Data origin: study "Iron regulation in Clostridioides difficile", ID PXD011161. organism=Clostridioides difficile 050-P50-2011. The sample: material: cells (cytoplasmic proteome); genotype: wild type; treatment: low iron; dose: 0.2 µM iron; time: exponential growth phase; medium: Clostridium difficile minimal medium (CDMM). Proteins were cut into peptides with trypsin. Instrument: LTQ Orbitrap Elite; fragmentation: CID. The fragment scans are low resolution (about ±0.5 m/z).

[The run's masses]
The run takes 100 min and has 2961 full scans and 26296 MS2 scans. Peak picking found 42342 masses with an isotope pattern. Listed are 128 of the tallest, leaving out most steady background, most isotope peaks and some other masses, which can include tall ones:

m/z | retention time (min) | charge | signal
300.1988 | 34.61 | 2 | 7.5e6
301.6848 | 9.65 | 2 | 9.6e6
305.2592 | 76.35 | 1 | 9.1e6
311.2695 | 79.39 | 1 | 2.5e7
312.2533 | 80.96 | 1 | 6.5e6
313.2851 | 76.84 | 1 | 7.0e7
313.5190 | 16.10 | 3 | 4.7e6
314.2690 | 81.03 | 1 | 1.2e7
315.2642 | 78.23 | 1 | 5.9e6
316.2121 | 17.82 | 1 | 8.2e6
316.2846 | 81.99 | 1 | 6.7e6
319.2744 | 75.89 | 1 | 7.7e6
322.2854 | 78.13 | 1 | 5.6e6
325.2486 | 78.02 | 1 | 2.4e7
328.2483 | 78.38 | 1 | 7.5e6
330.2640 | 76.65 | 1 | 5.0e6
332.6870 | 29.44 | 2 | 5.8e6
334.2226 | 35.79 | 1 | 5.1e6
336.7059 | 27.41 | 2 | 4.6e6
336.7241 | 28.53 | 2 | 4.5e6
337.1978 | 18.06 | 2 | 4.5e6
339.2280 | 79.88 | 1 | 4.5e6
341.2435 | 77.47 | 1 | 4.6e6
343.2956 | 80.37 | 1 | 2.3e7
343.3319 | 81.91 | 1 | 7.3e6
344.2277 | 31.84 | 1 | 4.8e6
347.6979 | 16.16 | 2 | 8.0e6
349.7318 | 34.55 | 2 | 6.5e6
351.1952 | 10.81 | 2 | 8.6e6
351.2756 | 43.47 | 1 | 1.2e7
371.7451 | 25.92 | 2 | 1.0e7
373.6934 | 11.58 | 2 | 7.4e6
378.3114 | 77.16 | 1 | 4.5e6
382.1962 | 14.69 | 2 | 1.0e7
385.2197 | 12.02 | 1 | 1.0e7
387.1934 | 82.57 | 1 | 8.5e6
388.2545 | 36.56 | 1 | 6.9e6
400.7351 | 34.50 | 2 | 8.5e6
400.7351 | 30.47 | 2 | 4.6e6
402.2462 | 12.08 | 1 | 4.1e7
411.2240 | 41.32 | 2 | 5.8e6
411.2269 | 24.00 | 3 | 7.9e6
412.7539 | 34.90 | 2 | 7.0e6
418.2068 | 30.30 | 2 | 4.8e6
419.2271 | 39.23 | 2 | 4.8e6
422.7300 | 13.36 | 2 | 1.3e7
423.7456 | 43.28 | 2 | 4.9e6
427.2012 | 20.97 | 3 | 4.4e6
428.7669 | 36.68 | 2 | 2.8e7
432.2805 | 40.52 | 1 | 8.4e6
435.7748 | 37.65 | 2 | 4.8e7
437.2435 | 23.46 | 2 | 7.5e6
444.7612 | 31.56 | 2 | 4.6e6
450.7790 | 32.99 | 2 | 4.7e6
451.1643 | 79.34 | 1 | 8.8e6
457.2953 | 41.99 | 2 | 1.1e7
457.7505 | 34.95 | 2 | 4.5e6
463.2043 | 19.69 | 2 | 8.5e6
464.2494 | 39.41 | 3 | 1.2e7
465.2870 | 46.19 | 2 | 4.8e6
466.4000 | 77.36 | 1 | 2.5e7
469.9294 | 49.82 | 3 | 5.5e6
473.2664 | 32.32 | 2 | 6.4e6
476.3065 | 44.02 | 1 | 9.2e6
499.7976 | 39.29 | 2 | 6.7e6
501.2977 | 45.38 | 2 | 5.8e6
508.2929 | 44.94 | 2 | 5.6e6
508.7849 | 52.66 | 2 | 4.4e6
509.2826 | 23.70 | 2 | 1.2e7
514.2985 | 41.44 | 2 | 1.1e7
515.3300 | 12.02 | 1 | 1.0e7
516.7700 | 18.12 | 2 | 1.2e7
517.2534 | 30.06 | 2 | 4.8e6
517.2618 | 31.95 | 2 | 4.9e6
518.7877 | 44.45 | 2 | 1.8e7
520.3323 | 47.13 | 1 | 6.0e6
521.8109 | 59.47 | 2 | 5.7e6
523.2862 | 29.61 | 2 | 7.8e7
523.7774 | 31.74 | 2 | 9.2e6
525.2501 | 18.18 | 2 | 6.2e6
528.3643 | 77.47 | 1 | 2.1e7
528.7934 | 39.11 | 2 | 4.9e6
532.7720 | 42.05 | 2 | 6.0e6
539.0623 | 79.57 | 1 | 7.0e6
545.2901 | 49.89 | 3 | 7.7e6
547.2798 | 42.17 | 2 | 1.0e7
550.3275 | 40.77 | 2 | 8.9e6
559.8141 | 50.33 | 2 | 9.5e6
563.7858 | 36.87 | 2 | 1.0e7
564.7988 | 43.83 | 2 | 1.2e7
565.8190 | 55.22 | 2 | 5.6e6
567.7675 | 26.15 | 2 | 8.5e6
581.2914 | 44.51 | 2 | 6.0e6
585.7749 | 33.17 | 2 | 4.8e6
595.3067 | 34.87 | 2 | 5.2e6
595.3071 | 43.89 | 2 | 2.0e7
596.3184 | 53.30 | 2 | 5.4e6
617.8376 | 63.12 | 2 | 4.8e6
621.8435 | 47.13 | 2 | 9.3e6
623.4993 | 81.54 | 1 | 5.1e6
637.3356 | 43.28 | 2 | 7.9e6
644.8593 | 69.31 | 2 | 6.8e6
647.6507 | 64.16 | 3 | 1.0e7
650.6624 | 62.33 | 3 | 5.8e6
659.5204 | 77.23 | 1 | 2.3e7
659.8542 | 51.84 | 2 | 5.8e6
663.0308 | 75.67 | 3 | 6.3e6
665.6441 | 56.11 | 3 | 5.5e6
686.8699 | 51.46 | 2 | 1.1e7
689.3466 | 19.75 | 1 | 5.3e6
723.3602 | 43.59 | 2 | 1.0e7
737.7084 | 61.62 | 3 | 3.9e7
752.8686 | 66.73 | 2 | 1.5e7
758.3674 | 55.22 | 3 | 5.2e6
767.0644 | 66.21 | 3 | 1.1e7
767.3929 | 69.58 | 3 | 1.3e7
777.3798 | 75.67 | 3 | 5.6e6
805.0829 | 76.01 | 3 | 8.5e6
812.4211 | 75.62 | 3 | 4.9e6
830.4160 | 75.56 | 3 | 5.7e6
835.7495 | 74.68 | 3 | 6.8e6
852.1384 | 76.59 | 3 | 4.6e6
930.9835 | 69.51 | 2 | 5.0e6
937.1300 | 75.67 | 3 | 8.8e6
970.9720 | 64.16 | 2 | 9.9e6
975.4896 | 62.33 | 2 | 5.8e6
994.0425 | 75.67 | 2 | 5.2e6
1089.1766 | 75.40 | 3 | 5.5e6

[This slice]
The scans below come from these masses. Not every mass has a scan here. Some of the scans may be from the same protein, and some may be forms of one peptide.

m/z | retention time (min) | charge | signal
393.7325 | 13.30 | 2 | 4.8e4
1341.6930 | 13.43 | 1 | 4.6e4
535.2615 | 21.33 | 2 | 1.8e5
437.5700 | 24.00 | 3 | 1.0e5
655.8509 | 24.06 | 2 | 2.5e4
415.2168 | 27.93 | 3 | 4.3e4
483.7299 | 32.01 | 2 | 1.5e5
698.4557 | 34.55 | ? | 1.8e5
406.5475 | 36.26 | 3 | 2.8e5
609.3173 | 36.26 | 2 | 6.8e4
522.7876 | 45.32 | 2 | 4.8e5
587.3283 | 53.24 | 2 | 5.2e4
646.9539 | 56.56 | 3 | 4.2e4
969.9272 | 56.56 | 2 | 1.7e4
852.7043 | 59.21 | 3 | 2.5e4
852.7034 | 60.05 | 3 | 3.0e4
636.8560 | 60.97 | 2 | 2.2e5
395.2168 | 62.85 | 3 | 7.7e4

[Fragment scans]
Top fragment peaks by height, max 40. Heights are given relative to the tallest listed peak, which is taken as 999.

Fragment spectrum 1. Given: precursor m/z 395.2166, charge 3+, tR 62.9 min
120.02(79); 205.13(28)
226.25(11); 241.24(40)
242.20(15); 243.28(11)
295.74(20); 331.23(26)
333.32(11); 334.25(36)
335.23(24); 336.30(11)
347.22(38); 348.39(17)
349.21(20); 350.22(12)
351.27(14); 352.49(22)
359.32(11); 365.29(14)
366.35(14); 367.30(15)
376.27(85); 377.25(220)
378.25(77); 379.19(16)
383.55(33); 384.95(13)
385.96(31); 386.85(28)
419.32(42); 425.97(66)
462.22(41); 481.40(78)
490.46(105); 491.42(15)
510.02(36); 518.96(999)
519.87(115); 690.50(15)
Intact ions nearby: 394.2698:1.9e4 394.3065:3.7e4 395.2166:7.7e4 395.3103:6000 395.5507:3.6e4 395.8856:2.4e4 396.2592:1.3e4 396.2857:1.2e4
Plausible peptides:
#1 FGEFLKDLSK (confidence 99%)
Fragment annotation:
* 347.22 = y_3
* 462.22 = y_4
* 352.49 = y_6++
* 425.97 = y_7++
* 490.46 = y_8++
* 518.96 = y_9++
* 205.13 = b_2
* 334.25 = b_3
* 419.32 = b_7++

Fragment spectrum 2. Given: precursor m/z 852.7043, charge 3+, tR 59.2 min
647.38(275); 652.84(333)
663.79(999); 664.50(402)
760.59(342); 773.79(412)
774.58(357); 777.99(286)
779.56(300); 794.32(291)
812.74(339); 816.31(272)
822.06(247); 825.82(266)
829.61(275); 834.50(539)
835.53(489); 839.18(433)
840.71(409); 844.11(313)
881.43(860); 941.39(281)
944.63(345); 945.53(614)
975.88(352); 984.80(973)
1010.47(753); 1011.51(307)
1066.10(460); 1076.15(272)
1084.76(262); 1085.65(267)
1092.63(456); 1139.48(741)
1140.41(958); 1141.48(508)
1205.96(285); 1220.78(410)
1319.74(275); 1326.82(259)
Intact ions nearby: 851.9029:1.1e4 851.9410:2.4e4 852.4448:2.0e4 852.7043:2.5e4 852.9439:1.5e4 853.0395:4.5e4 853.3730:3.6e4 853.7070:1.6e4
Plausible peptides:
#1 YDFYSEQKQDLEESM[+15.9949]EEIEK (confidence 99%)
Fragment annotation:
* 647.38 = y_5
* 794.32 = y_6
* 881.43 = y_7
* 1010.47 = y_8
* 1139.48 = y_9
* 812.74 = y_13++
* 941.39 = y_15++
* 984.80 = y_16++
* 1066.10 = y_17++
* 652.84 = b_10++
* 773.79 = b_12++
* 1084.76 = b_17++
* 1205.96 = b_19++
* 829.61 = b_13-H2O++
* 1011.51 = y_8 isotope

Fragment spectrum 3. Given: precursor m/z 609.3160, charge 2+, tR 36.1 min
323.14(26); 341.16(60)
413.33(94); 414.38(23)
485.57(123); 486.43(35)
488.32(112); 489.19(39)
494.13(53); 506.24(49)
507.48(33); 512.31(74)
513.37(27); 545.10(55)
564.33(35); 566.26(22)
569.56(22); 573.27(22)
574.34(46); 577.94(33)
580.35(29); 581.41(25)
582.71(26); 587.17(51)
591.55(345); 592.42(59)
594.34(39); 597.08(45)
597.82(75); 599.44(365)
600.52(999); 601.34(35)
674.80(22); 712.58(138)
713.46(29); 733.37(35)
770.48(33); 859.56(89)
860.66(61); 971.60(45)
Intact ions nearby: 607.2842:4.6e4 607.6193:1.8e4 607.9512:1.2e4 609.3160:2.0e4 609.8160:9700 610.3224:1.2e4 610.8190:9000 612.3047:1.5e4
Plausible peptides:
#1 ETQFISVTHR (confidence 99%)
Fragment annotation:
* 413.33 = y_3
* 512.31 = y_4
* 599.44 = y_5
* 712.58 = y_6
* 859.56 = y_7
* 506.24 = b_4
* 485.57 = y_8-H2O++
* 341.16 = b_3-H2O
* 488.32 = b_4-H2O
* 600.52 = p-H2O++
* 414.38 = y_3 isotope
* 513.37 = y_4 isotope
* 713.46 = y_6 isotope
* 860.66 = y_7 isotope

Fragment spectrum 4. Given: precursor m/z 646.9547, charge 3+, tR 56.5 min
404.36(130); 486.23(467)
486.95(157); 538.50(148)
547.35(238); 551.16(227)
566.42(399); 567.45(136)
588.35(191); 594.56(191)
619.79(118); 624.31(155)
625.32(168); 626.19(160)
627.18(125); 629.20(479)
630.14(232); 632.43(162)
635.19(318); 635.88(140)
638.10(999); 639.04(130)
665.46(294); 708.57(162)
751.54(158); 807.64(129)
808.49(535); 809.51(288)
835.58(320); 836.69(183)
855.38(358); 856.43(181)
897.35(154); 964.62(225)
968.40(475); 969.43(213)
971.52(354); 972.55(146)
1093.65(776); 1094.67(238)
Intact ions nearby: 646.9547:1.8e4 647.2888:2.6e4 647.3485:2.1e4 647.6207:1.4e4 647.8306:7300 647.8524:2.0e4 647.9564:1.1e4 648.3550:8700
Plausible peptides:
#1 GTM[+15.9949]EAADYIYGVTM[+15.9949]QEK (confidence 90%)
Fragment annotation:
* 404.36 = y_3
* 551.16 = y_4
* 751.54 = y_6
* 808.49 = y_7
* 971.52 = y_8
* 486.23 = y_8++
* 624.31 = y_10++
* 855.38 = b_8
* 968.40 = b_9
* 566.42 = b_10++
* 897.35 = b_16++
* 708.57 = y_12-H2O++
* 809.51 = y_7 isotope
* 856.43 = b_8 isotope
* 969.43 = b_9 isotope
* 972.55 = y_8 isotope

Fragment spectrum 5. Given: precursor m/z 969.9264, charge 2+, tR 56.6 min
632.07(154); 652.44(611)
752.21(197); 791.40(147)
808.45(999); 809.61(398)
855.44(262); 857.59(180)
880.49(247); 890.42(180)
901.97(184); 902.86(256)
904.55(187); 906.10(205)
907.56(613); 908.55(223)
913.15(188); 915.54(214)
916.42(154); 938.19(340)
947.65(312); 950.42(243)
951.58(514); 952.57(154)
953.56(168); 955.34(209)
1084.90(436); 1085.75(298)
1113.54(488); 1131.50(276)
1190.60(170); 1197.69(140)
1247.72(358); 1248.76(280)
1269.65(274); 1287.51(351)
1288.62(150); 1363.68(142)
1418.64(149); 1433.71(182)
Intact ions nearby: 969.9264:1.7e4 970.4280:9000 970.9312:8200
Plausible peptides:
#1 GTM[+15.9949]EAADYIYGVTM[+15.9949]QEK (confidence 90%)
Fragment annotation:
* 652.44 = y_5
* 808.45 = y_7
* 1247.72 = y_10
* 1433.71 = y_12
* 855.44 = b_8
* 1131.50 = b_10
* 791.40 = y_7-NH3
* 953.56 = y_8-H2O
* 950.42 = b_9-H2O
* 1113.54 = b_10-H2O
* 1269.65 = b_12-H2O
* 809.61 = y_7 isotope
* 1248.76 = y_10 isotope

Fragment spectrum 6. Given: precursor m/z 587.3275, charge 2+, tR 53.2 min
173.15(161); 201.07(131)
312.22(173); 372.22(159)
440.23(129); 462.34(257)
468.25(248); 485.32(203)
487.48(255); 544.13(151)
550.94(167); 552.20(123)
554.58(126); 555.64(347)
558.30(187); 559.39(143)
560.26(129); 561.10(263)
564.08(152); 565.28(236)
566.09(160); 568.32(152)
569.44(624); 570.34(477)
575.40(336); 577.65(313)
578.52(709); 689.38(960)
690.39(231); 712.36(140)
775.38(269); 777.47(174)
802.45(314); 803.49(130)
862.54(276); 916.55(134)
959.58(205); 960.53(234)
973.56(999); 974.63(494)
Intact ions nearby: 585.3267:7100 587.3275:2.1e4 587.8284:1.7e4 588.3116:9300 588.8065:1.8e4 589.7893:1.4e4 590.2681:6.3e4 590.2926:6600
Plausible peptides:
#1 SLGNINIDSIK (confidence 99%)
Fragment annotation:
* 462.34 = y_4
* 575.40 = y_5
* 689.38 = y_6
* 802.45 = y_7
* 916.55 = y_8
* 973.56 = y_9
* 487.48 = y_9++
* 544.13 = y_10++
* 201.07 = b_2
* 372.22 = b_4
* 485.32 = b_5
* 712.36 = b_7
* 558.30 = y_5-NH3
* 468.25 = b_5-NH3
* 173.15 = a_2
* 578.52 = p-H2O++
* 690.39 = y_6 isotope
* 803.49 = y_7 isotope
* 974.63 = y_9 isotope

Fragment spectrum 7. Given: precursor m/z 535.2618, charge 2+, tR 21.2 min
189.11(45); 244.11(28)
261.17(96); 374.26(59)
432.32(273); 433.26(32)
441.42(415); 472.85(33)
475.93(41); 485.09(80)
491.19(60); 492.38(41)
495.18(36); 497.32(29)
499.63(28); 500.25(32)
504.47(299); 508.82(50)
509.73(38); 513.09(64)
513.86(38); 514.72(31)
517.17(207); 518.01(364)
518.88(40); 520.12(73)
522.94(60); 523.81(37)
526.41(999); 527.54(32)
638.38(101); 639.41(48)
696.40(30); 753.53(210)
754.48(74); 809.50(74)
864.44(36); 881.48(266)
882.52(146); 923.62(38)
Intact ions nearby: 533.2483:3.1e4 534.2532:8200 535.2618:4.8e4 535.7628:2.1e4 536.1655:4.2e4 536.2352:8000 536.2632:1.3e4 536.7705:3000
Plausible peptides:
#1 TSQDTYINK (confidence 99%)
Fragment annotation:
* 261.17 = y_2
* 374.26 = y_3
* 638.38 = y_5
* 753.53 = y_6
* 881.48 = y_7
* 441.42 = y_7++
* 485.09 = y_8++
* 189.11 = b_2
* 696.40 = b_6
* 809.50 = b_7
* 244.11 = y_2-NH3
* 864.44 = y_7-NH3
* 432.32 = b_4 or y_7-H2O++
* 526.41 = p-H2O++
* 639.41 = y_5 isotope
* 754.48 = y_6 isotope
* 882.52 = y_7 isotope

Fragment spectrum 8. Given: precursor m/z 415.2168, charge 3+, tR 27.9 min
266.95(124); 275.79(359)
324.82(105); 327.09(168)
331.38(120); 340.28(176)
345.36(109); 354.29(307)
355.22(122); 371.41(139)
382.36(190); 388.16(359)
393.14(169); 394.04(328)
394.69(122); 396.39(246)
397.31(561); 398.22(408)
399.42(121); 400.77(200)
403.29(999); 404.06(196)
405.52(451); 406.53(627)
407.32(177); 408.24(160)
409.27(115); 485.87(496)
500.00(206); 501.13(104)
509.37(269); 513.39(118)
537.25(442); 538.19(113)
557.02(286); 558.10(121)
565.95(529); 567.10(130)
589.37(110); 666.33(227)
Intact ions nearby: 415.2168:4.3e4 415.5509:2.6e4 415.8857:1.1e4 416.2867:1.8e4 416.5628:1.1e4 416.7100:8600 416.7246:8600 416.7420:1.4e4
Plausible peptides:
#1 LIHTLEENM[+15.9949]K (confidence 95%)
Fragment annotation:
* 537.25 = y_4
* 666.33 = y_5
* 509.37 = y_8++
* 565.95 = y_9++
* 354.29 = b_6++
* 538.19 = y_4 isotope

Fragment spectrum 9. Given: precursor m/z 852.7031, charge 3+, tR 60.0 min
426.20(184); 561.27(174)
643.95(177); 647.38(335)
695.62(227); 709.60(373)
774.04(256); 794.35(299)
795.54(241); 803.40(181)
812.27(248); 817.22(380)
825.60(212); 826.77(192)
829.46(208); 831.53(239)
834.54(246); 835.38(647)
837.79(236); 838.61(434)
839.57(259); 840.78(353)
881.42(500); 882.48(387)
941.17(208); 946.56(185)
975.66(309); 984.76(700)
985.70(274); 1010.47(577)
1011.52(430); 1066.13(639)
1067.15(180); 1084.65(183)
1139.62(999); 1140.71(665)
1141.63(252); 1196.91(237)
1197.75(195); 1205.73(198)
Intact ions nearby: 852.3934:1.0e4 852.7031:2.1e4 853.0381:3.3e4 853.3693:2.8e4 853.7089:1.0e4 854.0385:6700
The same precursor as scan 2. Recurring here: scan 2's y_5, y_6, y_7, y_8, y_13++, y_15++, y_16++ and y_17++.
Plausible peptides:
#1 YDFYSEQKQDLEESM[+15.9949]EEIEK (confidence 99%)
Fragment annotation:
* 647.38 = y_5
* 794.35 = y_6
* 881.42 = y_7
* 1010.47 = y_8
* 812.27 = y_13++
* 941.17 = y_15++
* 984.76 = y_16++
* 1066.13 = y_17++
* 426.20 = b_3
* 709.60 = b_11++
* 774.04 = b_12++
* 838.61 = b_13++
* 1084.65 = b_17++
* 1205.73 = b_19++
* 803.40 = y_13-H2O++
* 643.95 = b_10-H2O++
* 829.46 = b_13-H2O++
* 946.56 = b_15-H2O++
* 561.27 = a_4
* 1139.62 = y_18++ or y_9
* 1011.52 = y_8 isotope

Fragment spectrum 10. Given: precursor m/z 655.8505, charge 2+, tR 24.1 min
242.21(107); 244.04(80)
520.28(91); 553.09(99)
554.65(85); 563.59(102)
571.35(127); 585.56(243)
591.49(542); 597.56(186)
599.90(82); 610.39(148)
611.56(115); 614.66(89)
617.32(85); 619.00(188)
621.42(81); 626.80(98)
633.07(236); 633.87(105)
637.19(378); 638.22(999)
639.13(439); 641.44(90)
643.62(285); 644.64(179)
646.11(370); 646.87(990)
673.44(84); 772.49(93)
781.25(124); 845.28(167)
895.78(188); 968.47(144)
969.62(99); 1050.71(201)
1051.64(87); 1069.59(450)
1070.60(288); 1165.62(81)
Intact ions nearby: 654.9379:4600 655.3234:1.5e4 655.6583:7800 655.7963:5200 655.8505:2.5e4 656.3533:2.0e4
Plausible peptides:
#1 LKTSQDTYINK (confidence 90%)
Fragment annotation:
* 638.22 = y_5
* 968.47 = y_8
* 1069.59 = y_9
* 242.21 = b_2
* 673.44 = b_6
* 1050.71 = b_9
* 244.04 = y_2-NH3
* 520.28 = y_4-NH3
* 621.42 = y_5-NH3
* 646.87 = p-H2O++
* 639.13 = y_5 isotope
* 969.62 = y_8 isotope
* 1051.64 = b_9 isotope
* 1070.60 = y_9 isotope

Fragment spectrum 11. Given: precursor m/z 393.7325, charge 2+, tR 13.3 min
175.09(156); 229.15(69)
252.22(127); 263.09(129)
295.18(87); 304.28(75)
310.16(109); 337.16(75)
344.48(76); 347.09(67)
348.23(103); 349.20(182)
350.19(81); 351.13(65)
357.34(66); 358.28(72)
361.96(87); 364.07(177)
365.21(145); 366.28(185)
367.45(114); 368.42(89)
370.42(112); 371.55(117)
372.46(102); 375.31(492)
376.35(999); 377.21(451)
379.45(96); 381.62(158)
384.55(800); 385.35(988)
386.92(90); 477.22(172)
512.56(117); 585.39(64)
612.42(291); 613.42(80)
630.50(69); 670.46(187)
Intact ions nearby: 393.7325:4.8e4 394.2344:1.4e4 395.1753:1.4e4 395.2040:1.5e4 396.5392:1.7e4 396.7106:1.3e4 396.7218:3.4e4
Plausible peptides:
#1 VGGRLER (confidence 80%)
#2 something unlisted (confidence 20%)
Fragment annotation:
* 175.09 = y_1
* 304.28 = y_2
* 630.50 = y_5
* 344.48 = y_6++
* 370.42 = b_4
* 612.42 = b_6
* 670.46 = y_6-NH3
* 384.55 = p-H2O++
* 613.42 = b_6 isotope

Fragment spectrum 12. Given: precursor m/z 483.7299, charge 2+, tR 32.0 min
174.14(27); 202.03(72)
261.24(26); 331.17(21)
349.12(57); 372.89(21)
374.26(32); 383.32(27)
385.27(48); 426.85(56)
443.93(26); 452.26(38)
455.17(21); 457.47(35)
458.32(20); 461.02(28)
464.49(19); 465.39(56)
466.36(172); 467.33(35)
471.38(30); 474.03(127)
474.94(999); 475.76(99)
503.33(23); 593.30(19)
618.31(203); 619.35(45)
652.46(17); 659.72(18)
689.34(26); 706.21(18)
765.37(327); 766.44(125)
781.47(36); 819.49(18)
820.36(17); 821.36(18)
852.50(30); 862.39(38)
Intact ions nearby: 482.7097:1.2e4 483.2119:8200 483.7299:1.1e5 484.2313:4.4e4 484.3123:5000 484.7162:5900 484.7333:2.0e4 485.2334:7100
Plausible peptides:
#1 NSFDEINK (confidence 99%)
Fragment annotation:
* 261.24 = y_2
* 374.26 = y_3
* 503.33 = y_4
* 618.31 = y_5
* 765.37 = y_6
* 383.32 = y_6++
* 852.50 = y_7
* 426.85 = y_7++
* 202.03 = b_2
* 349.12 = b_3
* 593.30 = b_5
* 820.36 = b_7
* 331.17 = b_3-H2O
* 689.34 = b_6-NH3
* 174.14 = a_2
* 474.94 = p-H2O++
* 619.35 = y_5 isotope
* 766.44 = y_6 isotope

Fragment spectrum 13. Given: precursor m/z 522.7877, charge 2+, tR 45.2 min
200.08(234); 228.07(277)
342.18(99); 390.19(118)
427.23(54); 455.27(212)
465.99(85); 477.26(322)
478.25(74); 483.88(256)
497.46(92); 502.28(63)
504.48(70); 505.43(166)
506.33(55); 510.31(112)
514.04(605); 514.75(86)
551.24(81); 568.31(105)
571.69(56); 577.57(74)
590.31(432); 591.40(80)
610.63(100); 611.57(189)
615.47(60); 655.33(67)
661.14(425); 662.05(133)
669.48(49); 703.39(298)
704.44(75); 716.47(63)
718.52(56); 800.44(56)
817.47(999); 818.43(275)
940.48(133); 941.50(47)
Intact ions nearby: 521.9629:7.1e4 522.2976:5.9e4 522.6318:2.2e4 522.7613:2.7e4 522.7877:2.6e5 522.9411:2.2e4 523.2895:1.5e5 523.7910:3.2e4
Plausible peptides:
#1 NLNLLSGGEK (confidence 99%)
Fragment annotation:
* 390.19 = y_4
* 477.26 = y_5
* 590.31 = y_6
* 703.39 = y_7
* 817.47 = y_8
* 465.99 = y_9++
* 228.07 = b_2
* 342.18 = b_3
* 455.27 = b_4
* 568.31 = b_5
* 655.33 = b_6
* 800.44 = y_8-NH3
* 551.24 = b_5-NH3
* 200.08 = a_2
* 427.23 = a_4
* 514.04 = p-H2O++
* 514.75 = p-NH3++
* 478.25 = y_5 isotope
* 591.40 = y_6 isotope
* 704.44 = y_7 isotope
* 818.43 = y_8 isotope

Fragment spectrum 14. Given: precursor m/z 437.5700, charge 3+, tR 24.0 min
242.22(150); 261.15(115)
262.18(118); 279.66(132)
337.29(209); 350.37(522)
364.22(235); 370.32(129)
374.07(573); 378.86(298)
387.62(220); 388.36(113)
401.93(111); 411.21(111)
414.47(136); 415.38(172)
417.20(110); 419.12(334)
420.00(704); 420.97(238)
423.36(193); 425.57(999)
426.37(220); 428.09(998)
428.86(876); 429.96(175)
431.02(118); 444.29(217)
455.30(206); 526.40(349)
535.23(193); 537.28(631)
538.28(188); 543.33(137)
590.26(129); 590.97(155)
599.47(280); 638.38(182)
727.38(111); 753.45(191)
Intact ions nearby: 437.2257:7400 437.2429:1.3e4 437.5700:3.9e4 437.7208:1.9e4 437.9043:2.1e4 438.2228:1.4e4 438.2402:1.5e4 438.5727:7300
Against scan 7, this peptide measures about 241.18 Da heavier. The peaks in common include that scan's y_2, y_3, y_5 and y_6.
Plausible peptides:
#1 LKTSQDTYINK (confidence 99%)
Fragment annotation:
* 261.15 = y_2
* 374.07 = y_3
* 537.28 = y_4
* 638.38 = y_5
* 753.45 = y_6
* 535.23 = y_9++
* 599.47 = y_10++
* 242.22 = b_2
* 279.66 = b_5++
* 337.29 = b_6++
* 387.62 = b_7++
* 378.86 = b_7-H2O++
* 538.28 = y_4 isotope

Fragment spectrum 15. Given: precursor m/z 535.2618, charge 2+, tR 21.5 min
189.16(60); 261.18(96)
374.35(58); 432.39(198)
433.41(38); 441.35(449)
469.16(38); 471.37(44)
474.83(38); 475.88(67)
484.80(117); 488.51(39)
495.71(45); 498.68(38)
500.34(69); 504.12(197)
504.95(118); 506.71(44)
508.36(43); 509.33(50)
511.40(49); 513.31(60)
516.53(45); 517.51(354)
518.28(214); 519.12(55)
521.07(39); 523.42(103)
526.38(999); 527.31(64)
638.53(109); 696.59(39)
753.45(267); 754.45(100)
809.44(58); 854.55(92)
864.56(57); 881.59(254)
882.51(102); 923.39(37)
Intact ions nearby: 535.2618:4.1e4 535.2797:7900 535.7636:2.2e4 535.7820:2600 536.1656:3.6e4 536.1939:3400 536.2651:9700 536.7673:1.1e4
Same precursor as scan 7 and at about the same time. Recurring here: scan 7's b_7, y_2, y_3, y_5, y_6, y_7, y_7++ and y_8++.
Plausible peptides:
#1 TSQDTYINK (confidence 99%)
Fragment annotation:
* 261.18 = y_2
* 374.35 = y_3
* 638.53 = y_5
* 753.45 = y_6
* 881.59 = y_7
* 441.35 = y_7++
* 484.80 = y_8++
* 189.16 = b_2
* 809.44 = b_7
* 923.39 = b_8
* 864.56 = y_7-NH3
* 432.39 = b_4 or y_7-H2O++
* 526.38 = p-H2O++
* 754.45 = y_6 isotope
* 882.51 = y_7 isotope

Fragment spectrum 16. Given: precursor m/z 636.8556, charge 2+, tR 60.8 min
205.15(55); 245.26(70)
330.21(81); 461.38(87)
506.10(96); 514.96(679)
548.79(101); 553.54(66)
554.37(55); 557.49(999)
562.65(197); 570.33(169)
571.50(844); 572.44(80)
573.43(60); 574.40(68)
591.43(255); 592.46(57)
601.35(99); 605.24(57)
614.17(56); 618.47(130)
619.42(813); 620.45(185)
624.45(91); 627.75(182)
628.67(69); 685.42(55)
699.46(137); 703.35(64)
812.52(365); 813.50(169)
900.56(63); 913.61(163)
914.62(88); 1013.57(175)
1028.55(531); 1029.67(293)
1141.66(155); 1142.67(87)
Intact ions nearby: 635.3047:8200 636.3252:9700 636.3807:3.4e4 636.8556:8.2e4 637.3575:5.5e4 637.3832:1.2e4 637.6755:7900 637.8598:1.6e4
Plausible peptides:
#1 LKEAQEITDII (confidence 99%)
Fragment annotation:
* 245.26 = y_2
* 461.38 = y_4
* 574.40 = y_5
* 703.35 = y_6
* 570.33 = b_5
* 699.46 = b_6
* 812.52 = b_7
* 913.61 = b_8
* 1028.55 = b_9
* 514.96 = b_9++
* 1141.66 = b_10
* 685.42 = y_6-H2O
* 1013.57 = y_9-H2O
* 571.50 = b_10++ or y_10-H2O++
* 627.75 = p-H2O++
* 914.62 = b_8 isotope
* 1029.67 = b_9 isotope

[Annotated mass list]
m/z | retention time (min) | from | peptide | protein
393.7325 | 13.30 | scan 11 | VGGRLER (uncertain) | smc, if the peptide is right
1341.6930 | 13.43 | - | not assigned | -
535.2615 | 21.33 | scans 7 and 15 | TSQDTYINK | smc
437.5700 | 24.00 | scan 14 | LKTSQDTYINK | smc
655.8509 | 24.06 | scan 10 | LKTSQDTYINK | smc
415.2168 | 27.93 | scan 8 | LIHTLEENM[+15.9949]K | smc
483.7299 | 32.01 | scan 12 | NSFDEINK | smc
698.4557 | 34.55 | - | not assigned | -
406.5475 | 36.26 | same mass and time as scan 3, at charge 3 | ETQFISVTHR | smc
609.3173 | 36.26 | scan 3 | ETQFISVTHR | smc
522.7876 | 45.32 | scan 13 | NLNLLSGGEK | smc
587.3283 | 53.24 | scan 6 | SLGNINIDSIK | smc
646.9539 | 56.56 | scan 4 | GTM[+15.9949]EAADYIYGVTM[+15.9949]QEK | smc
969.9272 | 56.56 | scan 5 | GTM[+15.9949]EAADYIYGVTM[+15.9949]QEK | smc
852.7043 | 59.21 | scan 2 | YDFYSEQKQDLEESM[+15.9949]EEIEK | smc
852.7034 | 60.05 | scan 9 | YDFYSEQKQDLEESM[+15.9949]EEIEK | smc
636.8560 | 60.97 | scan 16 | LKEAQEITDII | smc
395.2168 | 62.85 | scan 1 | FGEFLKDLSK | smc

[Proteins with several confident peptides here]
- Scans 1, 2, 3, 4, 5, 6, 7, 8, 9, 10, 12, 13, 14, 15 and 16: 11 peptides of Chromosome partition protein Smc (smc, Q18BB2). These scans cover residues 899-906, 932-942, 978-988, 997-1026, 1081-1090, 1127-1146, 1148-1164 and 1174-1184 of its 1184 residues. Scan 11 may belong here too.